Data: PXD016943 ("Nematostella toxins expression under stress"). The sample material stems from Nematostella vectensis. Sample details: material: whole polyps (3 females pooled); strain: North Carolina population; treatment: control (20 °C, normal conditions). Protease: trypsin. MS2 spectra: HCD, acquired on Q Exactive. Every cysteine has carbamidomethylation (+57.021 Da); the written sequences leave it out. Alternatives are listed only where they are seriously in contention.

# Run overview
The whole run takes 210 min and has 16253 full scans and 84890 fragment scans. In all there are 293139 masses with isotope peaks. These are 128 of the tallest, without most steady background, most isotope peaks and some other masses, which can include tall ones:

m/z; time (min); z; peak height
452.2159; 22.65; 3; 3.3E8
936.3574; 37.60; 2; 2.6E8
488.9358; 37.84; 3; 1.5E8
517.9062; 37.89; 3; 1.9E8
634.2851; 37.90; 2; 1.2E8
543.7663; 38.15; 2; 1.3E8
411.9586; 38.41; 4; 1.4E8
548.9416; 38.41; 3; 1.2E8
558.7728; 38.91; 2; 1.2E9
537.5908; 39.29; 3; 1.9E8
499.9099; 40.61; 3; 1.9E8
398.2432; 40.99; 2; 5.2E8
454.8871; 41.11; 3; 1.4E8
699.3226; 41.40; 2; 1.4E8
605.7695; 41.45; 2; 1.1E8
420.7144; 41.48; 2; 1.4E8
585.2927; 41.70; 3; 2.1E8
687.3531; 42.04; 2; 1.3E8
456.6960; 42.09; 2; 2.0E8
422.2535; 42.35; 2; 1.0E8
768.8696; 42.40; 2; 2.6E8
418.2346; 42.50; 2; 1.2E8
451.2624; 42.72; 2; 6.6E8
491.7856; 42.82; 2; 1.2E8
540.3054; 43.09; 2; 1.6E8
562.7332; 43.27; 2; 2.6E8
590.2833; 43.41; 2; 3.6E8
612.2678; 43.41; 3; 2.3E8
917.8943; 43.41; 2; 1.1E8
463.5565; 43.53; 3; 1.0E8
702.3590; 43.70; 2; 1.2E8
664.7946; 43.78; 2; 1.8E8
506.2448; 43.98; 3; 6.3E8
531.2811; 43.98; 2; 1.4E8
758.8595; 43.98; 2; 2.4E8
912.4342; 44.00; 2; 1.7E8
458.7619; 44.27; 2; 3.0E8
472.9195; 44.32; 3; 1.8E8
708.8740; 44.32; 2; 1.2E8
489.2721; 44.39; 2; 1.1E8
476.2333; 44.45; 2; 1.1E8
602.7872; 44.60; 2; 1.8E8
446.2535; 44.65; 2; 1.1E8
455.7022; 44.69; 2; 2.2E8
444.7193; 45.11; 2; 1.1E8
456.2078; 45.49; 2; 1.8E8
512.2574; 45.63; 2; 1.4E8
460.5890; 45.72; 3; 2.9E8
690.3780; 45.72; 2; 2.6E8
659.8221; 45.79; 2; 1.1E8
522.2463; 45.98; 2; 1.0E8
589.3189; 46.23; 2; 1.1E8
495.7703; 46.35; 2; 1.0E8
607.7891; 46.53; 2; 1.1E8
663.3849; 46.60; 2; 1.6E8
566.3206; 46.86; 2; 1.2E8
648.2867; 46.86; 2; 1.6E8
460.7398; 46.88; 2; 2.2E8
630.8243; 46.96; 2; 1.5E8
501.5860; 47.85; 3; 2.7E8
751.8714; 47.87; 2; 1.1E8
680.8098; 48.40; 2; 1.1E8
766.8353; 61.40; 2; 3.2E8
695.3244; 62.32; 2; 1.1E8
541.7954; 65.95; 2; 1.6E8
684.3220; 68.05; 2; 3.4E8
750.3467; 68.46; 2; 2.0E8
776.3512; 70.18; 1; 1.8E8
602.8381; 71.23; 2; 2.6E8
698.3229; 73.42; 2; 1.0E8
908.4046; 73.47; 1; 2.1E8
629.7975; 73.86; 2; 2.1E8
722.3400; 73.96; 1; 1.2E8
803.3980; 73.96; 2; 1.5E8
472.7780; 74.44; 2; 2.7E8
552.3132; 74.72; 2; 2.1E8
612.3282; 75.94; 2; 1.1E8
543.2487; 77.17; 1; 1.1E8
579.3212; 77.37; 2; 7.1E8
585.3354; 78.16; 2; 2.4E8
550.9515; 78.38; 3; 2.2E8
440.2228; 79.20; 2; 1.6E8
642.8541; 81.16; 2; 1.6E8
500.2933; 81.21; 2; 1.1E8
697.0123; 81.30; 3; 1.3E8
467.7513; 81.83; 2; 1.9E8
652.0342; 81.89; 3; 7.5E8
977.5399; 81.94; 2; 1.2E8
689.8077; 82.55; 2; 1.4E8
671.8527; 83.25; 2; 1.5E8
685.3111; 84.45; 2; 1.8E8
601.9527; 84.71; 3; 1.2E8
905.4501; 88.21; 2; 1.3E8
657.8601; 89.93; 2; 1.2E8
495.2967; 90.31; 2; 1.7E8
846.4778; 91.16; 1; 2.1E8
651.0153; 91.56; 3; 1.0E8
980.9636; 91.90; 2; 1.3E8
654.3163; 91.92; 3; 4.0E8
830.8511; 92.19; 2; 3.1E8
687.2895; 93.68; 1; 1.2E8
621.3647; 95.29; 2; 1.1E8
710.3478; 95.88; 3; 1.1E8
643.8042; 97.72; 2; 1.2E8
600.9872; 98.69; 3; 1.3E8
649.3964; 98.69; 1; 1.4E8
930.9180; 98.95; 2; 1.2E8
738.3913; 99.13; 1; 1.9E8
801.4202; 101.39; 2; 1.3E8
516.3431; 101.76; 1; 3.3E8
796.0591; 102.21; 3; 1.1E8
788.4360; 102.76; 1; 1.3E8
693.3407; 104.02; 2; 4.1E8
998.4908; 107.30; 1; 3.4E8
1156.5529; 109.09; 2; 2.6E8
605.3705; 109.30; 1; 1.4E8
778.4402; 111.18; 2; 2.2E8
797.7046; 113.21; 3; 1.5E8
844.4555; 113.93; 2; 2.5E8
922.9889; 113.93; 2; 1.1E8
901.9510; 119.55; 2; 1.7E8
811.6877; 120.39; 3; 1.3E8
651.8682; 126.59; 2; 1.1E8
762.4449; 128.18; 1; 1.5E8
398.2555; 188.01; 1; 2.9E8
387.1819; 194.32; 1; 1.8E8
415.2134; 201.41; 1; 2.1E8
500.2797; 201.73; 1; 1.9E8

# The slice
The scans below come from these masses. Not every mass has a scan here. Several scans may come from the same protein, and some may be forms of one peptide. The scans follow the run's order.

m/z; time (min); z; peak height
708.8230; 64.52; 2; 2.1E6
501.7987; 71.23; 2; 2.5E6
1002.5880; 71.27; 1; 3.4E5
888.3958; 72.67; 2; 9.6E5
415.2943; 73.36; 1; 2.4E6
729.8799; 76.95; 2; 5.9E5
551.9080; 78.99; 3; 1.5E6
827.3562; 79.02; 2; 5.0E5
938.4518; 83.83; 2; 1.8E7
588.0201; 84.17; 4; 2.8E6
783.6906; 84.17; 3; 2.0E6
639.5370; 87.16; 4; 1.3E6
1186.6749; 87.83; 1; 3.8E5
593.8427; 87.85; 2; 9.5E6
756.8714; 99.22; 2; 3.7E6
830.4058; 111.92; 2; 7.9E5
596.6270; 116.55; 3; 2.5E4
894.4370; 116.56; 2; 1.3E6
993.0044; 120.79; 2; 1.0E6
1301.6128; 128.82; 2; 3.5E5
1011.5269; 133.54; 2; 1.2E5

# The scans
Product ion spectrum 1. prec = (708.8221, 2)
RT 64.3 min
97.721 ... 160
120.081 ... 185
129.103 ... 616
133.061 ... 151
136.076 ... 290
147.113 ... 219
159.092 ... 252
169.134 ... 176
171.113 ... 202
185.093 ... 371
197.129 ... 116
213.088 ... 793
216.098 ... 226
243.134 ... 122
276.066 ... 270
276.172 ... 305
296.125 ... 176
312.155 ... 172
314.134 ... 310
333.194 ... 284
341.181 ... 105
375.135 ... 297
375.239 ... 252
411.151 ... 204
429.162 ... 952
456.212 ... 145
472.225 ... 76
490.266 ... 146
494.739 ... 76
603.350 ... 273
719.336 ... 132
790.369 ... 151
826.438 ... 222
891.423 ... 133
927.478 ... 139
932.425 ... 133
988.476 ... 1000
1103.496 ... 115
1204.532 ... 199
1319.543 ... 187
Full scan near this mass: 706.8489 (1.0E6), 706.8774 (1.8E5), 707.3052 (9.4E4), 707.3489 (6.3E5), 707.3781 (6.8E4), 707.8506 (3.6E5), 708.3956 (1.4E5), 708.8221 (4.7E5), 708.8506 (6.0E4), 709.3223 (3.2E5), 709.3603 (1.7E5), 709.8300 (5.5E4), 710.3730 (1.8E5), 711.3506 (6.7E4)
Best candidate: PDTDPTAADAEWK (very high, 99%)
Protein: Calponin-homology (CH) domain-containing protein (NEMVEDRAFT_v1g239614, A7RNL3)
Fragment assignments: y1-H2O (129.103) | y1 (147.113) | Imm-W (159.092) | a2 (185.093) | b2 (213.088) | b3-H2O (296.125) | b3 (314.134) | y2 (333.194) | internal PTAA (341.181) | b4-H2O (411.151) | b4 (429.162) | internal PTAAD (456.212) | y9^2 (494.739) | y6 (719.336) | y7 (790.369) | y8 (891.423) | y9 (988.476) | y10 (1103.496) | y11 (1204.532)

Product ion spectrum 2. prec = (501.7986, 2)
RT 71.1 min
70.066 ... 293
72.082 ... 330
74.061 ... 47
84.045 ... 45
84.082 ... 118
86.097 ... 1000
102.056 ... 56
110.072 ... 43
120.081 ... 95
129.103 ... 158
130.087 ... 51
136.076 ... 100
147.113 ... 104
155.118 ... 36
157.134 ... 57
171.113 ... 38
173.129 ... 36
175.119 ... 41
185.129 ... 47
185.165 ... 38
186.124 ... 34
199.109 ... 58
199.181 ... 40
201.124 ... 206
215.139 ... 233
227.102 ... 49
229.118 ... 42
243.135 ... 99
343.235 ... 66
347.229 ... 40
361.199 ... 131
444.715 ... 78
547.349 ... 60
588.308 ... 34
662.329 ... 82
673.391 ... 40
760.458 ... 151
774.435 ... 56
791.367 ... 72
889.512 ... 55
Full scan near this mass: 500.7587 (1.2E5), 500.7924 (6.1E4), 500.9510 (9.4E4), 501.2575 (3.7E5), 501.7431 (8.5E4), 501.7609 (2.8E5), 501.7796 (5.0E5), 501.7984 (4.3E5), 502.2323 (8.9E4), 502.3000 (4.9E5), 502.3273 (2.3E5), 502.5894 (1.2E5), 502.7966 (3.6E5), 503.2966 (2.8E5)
Best candidate: IENVSISLK (very high, 99%)
Protein: Calponin-homology (CH) domain-containing protein (NEMVEDRAFT_v1g239614, A7RNL3)
Fragment assignments: Imm-V (72.082) | Imm-E-H2O (84.045) | Imm-K-NH3 (84.082) | Imm-L/I (86.097) | Imm-E (102.056) | y1-H2O (129.103) | y1-NH3 (130.087) | y1 (147.113) | internal SI-CO (173.129) | internal SI (201.124) | a2 (215.139) | b2 (243.135) | y3 (347.229) | y5 (547.349) | y7 (760.458) | y8 (889.512)

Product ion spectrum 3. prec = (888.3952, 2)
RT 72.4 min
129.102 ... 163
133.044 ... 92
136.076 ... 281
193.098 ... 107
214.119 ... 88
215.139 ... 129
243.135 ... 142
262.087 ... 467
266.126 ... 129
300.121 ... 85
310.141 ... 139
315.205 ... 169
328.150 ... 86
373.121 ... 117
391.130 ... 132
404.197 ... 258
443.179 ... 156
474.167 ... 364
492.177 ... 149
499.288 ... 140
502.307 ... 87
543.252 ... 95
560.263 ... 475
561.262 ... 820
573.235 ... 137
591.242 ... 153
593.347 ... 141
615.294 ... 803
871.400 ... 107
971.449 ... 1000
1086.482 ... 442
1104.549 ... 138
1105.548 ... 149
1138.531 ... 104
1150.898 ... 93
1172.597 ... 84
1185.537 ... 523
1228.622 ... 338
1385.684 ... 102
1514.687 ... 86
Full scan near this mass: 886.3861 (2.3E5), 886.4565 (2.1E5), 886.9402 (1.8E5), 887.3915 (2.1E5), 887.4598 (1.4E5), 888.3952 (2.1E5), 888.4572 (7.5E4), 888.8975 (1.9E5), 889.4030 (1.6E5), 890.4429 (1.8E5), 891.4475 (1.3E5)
Best candidate: TCETVVDPCVPNPCK (very high, 99%)
Protein: EGF-like domain-containing protein (NEMVEDRAFT_v1g86028, A7RLC6)
Fragment assignments: y1-H2O (129.102) | Imm-C(cam) (133.044) | b2 (262.087) | b3-H2O (373.121) | b3 (391.130) | y3 (404.197) | b4-H2O (474.167) | b4 (492.177) | b5-H2O (573.235) | b5 (591.242) | y5 (615.294) | y8 (971.449) | y9 (1086.482) | y10 (1185.537) | y13 (1514.687)

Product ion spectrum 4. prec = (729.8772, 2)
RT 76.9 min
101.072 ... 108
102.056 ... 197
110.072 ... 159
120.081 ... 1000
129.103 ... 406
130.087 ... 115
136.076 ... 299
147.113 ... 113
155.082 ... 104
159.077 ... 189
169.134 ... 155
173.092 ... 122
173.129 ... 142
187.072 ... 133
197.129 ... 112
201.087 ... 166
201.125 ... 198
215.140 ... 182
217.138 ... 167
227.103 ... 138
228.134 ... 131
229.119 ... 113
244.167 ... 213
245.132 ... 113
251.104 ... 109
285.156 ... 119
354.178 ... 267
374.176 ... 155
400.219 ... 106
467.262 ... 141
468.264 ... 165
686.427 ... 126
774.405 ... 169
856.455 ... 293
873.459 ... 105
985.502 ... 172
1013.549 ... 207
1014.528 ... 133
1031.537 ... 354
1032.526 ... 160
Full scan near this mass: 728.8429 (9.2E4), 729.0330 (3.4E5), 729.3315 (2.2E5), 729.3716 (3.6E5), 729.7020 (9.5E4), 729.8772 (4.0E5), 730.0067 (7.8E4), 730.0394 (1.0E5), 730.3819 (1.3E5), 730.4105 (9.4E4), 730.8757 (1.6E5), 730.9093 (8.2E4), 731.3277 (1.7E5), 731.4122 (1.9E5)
Best candidate: AEGGLGTVIEDGNVK (high, 90%)
Protein: phosphatidylinositol-3,5-bisphosphate 3-phosphatase (NEMVEDRAFT_v1g241000, A7RVM7)
Fragment assignments: Imm-E (102.056) | y1-H2O (129.103) | y1-NH3 (130.087) | y1 (147.113) | a2 (173.092) | b2 (201.087) | internal GGL (228.134) | internal GGLG (285.156) | y4-NH3 (400.219) | y7 (774.405) | y10 (1031.537)

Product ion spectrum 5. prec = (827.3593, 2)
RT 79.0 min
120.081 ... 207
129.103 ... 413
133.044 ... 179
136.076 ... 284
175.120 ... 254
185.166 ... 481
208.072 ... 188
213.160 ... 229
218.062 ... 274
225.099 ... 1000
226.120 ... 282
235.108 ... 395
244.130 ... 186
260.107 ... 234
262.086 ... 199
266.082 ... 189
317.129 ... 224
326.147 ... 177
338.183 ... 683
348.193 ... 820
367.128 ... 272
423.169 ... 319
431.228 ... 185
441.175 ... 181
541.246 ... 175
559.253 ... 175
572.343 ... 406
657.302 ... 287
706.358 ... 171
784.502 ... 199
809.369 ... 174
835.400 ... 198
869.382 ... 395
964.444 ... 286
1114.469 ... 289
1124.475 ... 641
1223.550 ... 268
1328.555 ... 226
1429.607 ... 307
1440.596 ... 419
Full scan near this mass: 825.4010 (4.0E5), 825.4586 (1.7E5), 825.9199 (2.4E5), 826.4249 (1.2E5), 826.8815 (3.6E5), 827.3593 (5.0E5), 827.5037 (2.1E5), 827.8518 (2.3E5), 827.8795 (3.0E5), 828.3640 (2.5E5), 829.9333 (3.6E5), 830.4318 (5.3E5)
Best candidate: SHTDVNMPDFGDYR (very high, 99%)
Protein: Cytochrome b-c1 complex subunit Rieske, mitochondrial (NEMVEDRAFT_v1g212662, A7SI73)
Fragment assignments: Imm-F (120.081) | Imm-Y (136.076) | y1 (175.120) | b2 (225.099) | b3 (326.147) | y2 (338.183) | b4 (441.175) | y5 (657.302) | y7 (869.382) | y9 (1114.469) | y11 (1328.555) | y12 (1429.607)

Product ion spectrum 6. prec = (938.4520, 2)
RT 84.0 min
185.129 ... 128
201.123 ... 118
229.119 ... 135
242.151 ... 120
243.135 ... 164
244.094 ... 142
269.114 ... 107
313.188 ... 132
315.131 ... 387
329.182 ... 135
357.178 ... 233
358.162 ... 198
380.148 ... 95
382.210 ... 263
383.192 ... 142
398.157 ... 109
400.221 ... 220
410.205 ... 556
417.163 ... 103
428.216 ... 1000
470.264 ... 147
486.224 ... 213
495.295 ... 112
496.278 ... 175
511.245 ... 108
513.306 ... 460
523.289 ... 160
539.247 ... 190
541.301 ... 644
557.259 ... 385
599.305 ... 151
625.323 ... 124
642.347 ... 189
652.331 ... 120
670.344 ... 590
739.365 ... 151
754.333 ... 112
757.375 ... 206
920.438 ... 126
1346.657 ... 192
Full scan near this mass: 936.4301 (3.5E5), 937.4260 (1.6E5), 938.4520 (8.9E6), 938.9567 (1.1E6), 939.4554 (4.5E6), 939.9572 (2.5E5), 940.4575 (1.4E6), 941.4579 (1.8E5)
Best candidate: TADEISEEQNVDVASLR (low, 60%); else something else (low, 40%)
Protein: Cytochrome b-c1 complex subunit Rieske, mitochondrial (NEMVEDRAFT_v1g212662, A7SI73), if the peptide is right
Fragment assignments: b4 (417.163) | y6-H2O (642.347) | y12 (1346.657)

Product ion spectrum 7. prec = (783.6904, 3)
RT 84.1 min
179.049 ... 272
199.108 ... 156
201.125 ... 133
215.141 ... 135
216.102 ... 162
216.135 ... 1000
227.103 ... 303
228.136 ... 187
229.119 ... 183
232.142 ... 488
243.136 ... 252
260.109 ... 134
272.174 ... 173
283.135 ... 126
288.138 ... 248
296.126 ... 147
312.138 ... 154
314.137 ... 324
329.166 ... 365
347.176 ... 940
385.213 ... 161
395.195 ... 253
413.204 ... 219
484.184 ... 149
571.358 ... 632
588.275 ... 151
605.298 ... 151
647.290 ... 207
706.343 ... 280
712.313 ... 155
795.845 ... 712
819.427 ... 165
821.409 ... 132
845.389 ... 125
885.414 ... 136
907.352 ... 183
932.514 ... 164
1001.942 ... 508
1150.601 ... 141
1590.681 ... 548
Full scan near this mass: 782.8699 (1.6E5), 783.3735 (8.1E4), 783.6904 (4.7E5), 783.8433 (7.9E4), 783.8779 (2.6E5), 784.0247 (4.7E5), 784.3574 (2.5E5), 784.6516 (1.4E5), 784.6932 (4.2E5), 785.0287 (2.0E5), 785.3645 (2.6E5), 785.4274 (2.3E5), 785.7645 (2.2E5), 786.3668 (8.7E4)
Best candidate: SKMPESVPMDNFTTHWNDGR (high, 90%)
Protein: Calponin-homology (CH) domain-containing protein (NEMVEDRAFT_v1g239614, A7RNL3)
Fragment assignments: b2-NH3 (199.108) | b2 (216.135) | internal PE (227.103) | y2 (232.142) | internal PES-H2O (296.126) | internal PES (314.137) | b3-H2O (329.166) | b3 (347.176) | internal PESV (413.204) | y5 (647.290) | y13^2 (795.845) | y14^2 (845.389) | y7 (885.414) | b17^2 (1001.942) | y13 (1590.681)

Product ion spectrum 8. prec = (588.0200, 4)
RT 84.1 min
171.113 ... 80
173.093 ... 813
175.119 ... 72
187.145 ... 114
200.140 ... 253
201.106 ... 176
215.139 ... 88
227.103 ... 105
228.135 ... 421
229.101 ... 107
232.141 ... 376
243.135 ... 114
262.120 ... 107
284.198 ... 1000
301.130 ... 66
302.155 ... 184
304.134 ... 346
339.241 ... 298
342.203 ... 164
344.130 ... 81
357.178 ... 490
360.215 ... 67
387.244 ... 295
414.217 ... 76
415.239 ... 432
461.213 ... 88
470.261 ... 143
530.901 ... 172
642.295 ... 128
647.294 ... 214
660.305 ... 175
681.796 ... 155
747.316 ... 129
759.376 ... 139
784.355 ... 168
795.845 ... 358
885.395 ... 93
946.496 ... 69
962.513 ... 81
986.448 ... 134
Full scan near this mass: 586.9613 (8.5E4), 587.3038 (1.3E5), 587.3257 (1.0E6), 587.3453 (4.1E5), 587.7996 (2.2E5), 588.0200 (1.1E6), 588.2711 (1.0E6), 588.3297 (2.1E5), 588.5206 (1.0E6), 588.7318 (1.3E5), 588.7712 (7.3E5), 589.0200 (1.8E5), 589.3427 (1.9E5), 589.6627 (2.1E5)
The same neutral mass as scan 7, at another charge and at about the same time. Recurring here: scan 7's y2, y5, y7 and y13^2.
Best candidate: SKMPESVPMDNFTTHWNDGR (very high, 99%)
Protein: Calponin-homology (CH) domain-containing protein (NEMVEDRAFT_v1g239614, A7RNL3)
Fragment assignments: y1 (175.119) | y2 (232.141) | y6^3 (262.120) | internal PMD (344.130) | y4 (461.213) | y13^3 (530.901) | b6-H2O (642.295) | y5 (647.294) | b6 (660.305) | y11^2 (681.796) | y12^2 (747.316) | b7 (759.376) | y6 (784.355) | y13^2 (795.845) | y7 (885.395) | y8 (986.448)

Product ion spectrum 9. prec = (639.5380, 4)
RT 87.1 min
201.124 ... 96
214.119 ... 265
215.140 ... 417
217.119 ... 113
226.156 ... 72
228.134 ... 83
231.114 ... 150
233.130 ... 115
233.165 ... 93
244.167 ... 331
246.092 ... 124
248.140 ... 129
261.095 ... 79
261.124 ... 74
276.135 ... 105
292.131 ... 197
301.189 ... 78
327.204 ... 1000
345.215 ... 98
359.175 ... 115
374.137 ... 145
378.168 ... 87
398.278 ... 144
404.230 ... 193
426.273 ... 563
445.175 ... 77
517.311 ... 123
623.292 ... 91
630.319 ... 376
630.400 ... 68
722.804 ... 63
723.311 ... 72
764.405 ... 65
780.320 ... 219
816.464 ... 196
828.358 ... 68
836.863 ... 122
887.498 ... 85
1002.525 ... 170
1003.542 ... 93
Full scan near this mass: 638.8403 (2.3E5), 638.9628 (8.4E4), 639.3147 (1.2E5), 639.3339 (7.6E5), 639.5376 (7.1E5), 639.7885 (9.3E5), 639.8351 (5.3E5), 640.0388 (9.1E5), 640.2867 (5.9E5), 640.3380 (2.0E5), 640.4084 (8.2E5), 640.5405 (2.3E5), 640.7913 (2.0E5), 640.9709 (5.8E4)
Best candidate: YQISMPYLDDDDDENHKMTPK (high, 90%)
Protein: Calponin-homology (CH) domain-containing protein (NEMVEDRAFT_v1g239614, A7RNL3)
Fragment assignments: y2-H2O (226.156) | y2 (244.167) | b2 (292.131) | y3-H2O (327.204) | y3 (345.215) | b5 (623.292) | y12^2 (722.804) | y12^2 M+1 (723.311) | y13^2 (780.320) | y14-NH3^2 (828.358) | y14^2 (836.863)

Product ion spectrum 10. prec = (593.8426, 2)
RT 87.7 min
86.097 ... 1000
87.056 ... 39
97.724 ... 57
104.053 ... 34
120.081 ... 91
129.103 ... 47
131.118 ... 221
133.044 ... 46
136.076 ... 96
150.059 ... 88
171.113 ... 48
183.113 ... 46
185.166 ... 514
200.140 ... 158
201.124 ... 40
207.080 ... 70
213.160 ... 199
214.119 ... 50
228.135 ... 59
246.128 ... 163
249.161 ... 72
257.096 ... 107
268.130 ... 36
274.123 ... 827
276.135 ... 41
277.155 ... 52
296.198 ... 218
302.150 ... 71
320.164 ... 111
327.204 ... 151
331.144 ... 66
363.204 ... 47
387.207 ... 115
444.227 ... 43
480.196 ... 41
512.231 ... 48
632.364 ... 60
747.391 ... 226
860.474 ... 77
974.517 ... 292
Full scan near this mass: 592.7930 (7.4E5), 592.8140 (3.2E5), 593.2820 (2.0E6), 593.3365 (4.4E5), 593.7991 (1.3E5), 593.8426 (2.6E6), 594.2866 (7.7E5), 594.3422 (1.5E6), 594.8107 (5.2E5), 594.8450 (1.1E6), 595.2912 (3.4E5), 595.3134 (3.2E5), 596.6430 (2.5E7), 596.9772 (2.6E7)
Best candidate: LVNIDASDIVK (high, 90%)
Protein: Calponin-homology (CH) domain-containing protein (NEMVEDRAFT_v1g239614, A7RNL3)
Fragment assignments: Imm-L/I (86.097) | Imm-N (87.056) | y1-H2O (129.103) | a2 (185.166) | internal NI-CO (200.140) | b2 (213.160) | internal VN (214.119) | internal NI (228.135) | b3 (327.204) | y6 (632.364) | y7 (747.391) | y8 (860.474) | y9 (974.517)

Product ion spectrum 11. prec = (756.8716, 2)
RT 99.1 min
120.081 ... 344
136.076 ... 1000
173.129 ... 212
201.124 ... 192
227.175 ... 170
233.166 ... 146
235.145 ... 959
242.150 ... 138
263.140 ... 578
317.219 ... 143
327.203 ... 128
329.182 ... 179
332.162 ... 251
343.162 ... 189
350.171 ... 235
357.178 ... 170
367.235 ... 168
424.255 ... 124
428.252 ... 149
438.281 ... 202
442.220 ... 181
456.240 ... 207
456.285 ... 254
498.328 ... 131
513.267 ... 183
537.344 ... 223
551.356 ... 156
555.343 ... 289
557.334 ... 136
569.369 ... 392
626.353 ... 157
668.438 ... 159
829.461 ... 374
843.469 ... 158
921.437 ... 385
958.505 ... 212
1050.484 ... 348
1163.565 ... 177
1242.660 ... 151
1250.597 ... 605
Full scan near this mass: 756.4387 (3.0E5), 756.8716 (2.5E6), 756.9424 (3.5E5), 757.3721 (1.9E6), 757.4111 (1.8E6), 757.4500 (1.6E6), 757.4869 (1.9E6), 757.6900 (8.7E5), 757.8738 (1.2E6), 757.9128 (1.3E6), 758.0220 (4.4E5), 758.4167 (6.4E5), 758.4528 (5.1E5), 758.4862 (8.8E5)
Best candidate: VYSLETDLCDGLK (high, 90%)
Protein: Calponin-homology (CH) domain-containing protein (NEMVEDRAFT_v1g239614, A7RNL3)
Fragment assignments: Imm-Y (136.076) | internal SL-CO (173.129) | internal SL (201.124) | a2 (235.145) | b2 (263.140) | y3 (317.219) | b3-H2O (332.162) | b3 (350.171) | y8 (921.437) | y9 (1050.484) | y10 (1163.565) | y11 (1250.597)

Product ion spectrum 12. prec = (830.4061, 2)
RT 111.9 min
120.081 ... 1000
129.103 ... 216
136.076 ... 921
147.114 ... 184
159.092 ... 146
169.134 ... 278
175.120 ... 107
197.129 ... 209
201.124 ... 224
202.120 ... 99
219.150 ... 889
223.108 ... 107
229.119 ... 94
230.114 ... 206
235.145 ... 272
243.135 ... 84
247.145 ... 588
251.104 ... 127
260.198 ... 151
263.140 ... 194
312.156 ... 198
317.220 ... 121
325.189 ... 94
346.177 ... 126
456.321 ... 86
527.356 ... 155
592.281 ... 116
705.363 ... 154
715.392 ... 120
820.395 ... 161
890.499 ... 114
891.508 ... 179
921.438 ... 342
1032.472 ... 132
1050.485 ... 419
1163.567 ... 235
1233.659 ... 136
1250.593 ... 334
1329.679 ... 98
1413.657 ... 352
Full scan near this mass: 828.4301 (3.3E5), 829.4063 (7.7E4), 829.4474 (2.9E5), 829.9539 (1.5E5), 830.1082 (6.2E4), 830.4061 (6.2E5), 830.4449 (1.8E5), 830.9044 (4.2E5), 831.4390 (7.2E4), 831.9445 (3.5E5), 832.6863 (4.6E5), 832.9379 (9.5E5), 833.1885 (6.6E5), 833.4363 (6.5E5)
Relative to scan 11, the neutral mass is about 147.07 Da heavier. The peaks in common include that scan's y3, y8, y9, y10 and y11.
Best candidate: FVYSLETDLCDGLK (very high, 99%)
Protein: Calponin-homology (CH) domain-containing protein (NEMVEDRAFT_v1g239614, A7RNL3)
Fragment assignments: Imm-F (120.081) | y1-H2O (129.103) | Imm-Y (136.076) | y1 (147.114) | internal SL (201.124) | a2 (219.150) | internal YS-CO (223.108) | internal DL (229.119) | internal VY-CO (235.145) | internal LE (243.135) | b2 (247.145) | internal YS (251.104) | y2 (260.198) | internal VY (263.140) | y3 (317.220) | y5 (592.281) | y6 (705.363) | y7 (820.395) | y8 (921.438) | y9-H2O (1032.472) | y9 (1050.485) | y10 (1163.567) | y11 (1250.593) | y12 (1413.657)

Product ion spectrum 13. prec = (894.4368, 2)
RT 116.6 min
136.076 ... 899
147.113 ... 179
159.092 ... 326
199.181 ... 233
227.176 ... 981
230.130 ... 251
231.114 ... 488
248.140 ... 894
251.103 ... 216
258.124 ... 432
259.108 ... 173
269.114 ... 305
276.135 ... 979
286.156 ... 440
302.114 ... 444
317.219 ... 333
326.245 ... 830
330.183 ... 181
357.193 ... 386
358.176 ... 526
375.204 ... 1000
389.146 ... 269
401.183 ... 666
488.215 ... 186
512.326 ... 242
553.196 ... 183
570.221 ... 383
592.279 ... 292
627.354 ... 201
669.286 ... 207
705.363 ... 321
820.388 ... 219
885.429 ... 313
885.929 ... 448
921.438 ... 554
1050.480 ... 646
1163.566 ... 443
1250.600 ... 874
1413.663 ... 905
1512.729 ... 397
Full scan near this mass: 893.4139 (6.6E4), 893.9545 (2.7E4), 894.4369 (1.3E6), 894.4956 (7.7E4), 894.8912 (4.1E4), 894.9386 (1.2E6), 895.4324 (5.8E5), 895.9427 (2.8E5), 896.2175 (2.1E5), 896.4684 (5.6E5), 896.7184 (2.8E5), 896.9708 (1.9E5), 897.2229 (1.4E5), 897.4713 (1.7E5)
Compared with scan 12, the neutral mass is about 128.06 Da heavier. Recurring here: that scan's y5, y6, y7, y8, y9, y10, y11 and y12. Shifted by that mass: that scan's b2 to 375.204 (b3 here).
Best candidate: QFVYSLETDLCDGLK (very high, 99%)
Protein: Calponin-homology (CH) domain-containing protein (NEMVEDRAFT_v1g239614, A7RNL3)
Fragment assignments: Imm-Y (136.076) | y1 (147.113) | a2 (248.140) | internal YS (251.103) | b2-H2O (258.124) | b2-NH3 (259.108) | b2 (276.135) | y3 (317.219) | b3-H2O (357.193) | b3-NH3 (358.176) | b3 (375.204) | y5 (592.279) | y6 (705.363) | y7 (820.388) | precursor-H2O^2 (885.429) | precursor-H2O^2 M+1 (885.929) | y8 (921.438) | y9 (1050.480) | y10 (1163.566) | y11 (1250.600) | y12 (1413.663) | y13 (1512.729)

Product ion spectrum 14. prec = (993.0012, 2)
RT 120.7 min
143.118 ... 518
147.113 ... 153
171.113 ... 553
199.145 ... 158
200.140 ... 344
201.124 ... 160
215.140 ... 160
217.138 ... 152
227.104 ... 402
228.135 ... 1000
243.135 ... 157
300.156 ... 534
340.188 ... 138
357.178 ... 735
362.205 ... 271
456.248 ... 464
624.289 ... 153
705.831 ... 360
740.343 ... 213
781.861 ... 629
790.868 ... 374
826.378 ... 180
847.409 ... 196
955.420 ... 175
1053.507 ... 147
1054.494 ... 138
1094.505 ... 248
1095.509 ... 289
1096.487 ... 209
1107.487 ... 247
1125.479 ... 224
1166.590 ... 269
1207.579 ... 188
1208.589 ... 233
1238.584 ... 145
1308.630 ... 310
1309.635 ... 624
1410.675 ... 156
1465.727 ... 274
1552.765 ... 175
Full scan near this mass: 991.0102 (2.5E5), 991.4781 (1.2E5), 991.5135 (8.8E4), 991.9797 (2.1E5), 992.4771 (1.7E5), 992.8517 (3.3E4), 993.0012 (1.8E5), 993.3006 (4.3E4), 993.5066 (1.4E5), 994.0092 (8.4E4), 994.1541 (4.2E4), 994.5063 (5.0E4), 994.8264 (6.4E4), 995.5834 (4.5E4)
Best candidate: NLEVPEHSFLDESTLVVG (moderate, 65%); else something else (very low, 35%)
Protein: Cytochrome b-c1 complex subunit Rieske, mitochondrial (NEMVEDRAFT_v1g212662, A7SI73), if the peptide is right
Fragment assignments: a2 (200.140) | b2 (228.135) | b3 (357.178) | b4 (456.248) | b12^2 (705.831) | b13-H2O^2 (740.343) | b14-H2O^2 (790.868) | b15-H2O^2 (847.409) | b9 (1053.507) | b10 (1166.590) | b12 (1410.675)

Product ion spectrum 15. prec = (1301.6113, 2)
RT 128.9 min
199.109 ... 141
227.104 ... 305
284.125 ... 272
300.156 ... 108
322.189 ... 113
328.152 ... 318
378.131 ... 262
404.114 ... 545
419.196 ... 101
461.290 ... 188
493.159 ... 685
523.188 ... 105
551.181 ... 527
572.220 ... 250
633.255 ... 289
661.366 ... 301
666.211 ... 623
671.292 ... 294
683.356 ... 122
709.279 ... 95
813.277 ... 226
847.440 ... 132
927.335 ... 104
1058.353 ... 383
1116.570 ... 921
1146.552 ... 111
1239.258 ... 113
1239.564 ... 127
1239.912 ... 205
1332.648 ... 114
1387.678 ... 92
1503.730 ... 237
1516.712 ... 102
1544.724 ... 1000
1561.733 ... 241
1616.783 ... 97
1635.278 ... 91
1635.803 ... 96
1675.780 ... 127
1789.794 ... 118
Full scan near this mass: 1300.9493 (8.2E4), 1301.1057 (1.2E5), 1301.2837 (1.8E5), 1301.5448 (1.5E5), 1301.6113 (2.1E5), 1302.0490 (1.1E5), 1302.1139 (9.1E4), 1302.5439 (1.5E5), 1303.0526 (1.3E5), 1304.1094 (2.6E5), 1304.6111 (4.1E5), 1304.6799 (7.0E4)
Best candidate: KSADFDFNMPDTDPTAADAEWKK at M+2 (high, 90%)
Protein: Calponin-homology (CH) domain-containing protein (NEMVEDRAFT_v1g239614, A7RNL3)
Fragment assignments: b2-NH3 (199.109) | internal DFD (378.131) | y3 (461.290) | y5 (661.366) | y7 (847.440) | y10 (1116.570) | y12 (1332.648) | y14 (1544.724) | y15 (1675.780) | y16 (1789.794)

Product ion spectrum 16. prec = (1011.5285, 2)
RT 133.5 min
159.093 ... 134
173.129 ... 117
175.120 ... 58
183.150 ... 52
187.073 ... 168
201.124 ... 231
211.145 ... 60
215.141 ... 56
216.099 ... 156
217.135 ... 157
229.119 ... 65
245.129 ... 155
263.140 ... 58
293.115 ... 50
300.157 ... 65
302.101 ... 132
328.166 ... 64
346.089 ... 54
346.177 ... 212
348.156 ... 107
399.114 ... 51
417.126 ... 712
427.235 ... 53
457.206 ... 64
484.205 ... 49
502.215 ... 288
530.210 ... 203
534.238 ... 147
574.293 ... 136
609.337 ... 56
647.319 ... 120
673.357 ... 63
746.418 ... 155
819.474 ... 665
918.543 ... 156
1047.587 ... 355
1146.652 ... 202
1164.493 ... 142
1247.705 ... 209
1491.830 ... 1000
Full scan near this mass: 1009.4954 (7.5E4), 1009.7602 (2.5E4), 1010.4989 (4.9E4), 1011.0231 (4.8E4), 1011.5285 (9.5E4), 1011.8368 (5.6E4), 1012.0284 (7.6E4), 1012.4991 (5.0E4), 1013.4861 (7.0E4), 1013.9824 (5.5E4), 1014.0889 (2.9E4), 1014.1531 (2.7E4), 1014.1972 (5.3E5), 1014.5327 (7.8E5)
Best candidate: ADDDIPFTVEVPLGTIYR at M+1 (very high, 99%)
Protein: phosphatidylinositol-3,5-bisphosphate 3-phosphatase (NEMVEDRAFT_v1g241000, A7RVM7)
Fragment assignments: internal TV-CO (173.129) | y1 (175.120) | internal IP-CO (183.150) | b2 (187.073) | internal TV (201.124) | internal IP (211.145) | internal TI (215.141) | internal PF-CO (217.135) | internal DI (229.119) | internal PF (245.129) | b3 (302.101) | internal PFT-H2O (328.166) | internal DDD (346.089) | internal PFT (346.177) | b4-H2O (399.114) | b4 (417.126) | a5 (502.215) | b5 (530.210) | internal PFTVE (574.293) | y5 (609.337) | internal PFTVEV (673.357) | y13^2 (746.418) | y7 (819.474) | y8 (918.543) | y9 (1047.587) | y10 (1146.652) | y11 (1247.705) | y13 (1491.830)

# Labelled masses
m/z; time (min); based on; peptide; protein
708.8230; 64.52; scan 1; PDTDPTAADAEWK; Calponin-homology (CH) domain-containing protein (A7RNL3)
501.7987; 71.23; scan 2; IENVSISLK; Calponin-homology (CH) domain-containing protein (A7RNL3)
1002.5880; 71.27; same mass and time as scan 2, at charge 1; IENVSISLK; Calponin-homology (CH) domain-containing protein (A7RNL3)
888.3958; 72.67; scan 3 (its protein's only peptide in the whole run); TCETVVDPCVPNPCK; EGF-like domain-containing protein (A7RLC6) (rests on one peptide)
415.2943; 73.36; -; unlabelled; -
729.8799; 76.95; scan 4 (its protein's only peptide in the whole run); AEGGLGTVIEDGNVK; phosphatidylinositol-3,5-bisphosphate 3-phosphatase (A7RVM7) (rests on one peptide)
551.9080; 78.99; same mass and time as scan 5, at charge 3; SHTDVNMPDFGDYR; Cytochrome b-c1 complex subunit Rieske, mitochondrial (A7SI73)
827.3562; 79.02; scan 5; SHTDVNMPDFGDYR; Cytochrome b-c1 complex subunit Rieske, mitochondrial (A7SI73)
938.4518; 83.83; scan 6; TADEISEEQNVDVASLR (uncertain); Cytochrome b-c1 complex subunit Rieske, mitochondrial (A7SI73), if the peptide is right
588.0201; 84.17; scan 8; SKMPESVPMDNFTTHWNDGR; Calponin-homology (CH) domain-containing protein (A7RNL3)
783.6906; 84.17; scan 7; SKMPESVPMDNFTTHWNDGR; Calponin-homology (CH) domain-containing protein (A7RNL3)
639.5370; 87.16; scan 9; YQISMPYLDDDDDENHKMTPK; Calponin-homology (CH) domain-containing protein (A7RNL3)
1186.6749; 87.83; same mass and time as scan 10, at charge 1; LVNIDASDIVK; Calponin-homology (CH) domain-containing protein (A7RNL3)
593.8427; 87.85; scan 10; LVNIDASDIVK; Calponin-homology (CH) domain-containing protein (A7RNL3)
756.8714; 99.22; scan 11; VYSLETDLCDGLK; Calponin-homology (CH) domain-containing protein (A7RNL3)
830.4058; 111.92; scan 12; FVYSLETDLCDGLK; Calponin-homology (CH) domain-containing protein (A7RNL3)
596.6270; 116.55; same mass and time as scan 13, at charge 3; QFVYSLETDLCDGLK; Calponin-homology (CH) domain-containing protein (A7RNL3)
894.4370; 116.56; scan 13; QFVYSLETDLCDGLK; Calponin-homology (CH) domain-containing protein (A7RNL3)
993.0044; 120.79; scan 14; NLEVPEHSFLDESTLVVG (uncertain); Cytochrome b-c1 complex subunit Rieske, mitochondrial (A7SI73), if the peptide is right
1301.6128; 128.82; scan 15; KSADFDFNMPDTDPTAADAEWKK at M+2; Calponin-homology (CH) domain-containing protein (A7RNL3)
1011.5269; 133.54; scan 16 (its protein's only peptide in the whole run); ADDDIPFTVEVPLGTIYR at M+1; phosphatidylinositol-3,5-bisphosphate 3-phosphatase (A7RVM7) (rests on one peptide)

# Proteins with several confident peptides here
- Scans 1, 2, 7, 8, 9, 10, 11, 12, 13 and 15: 9 peptides of Calponin-homology (CH) domain-containing protein (NEMVEDRAFT_v1g239614, A7RNL3). These scans cover residues 343-365, 384-398, 425-433, 442-452, 469-489 and 498-517 of its 3367 residues.
- Scans 4 and 16: 2 peptides of phosphatidylinositol-3,5-bisphosphate 3-phosphatase (NEMVEDRAFT_v1g241000, A7RVM7). These scans cover residues 14-28 and 78-95 of its 610 residues.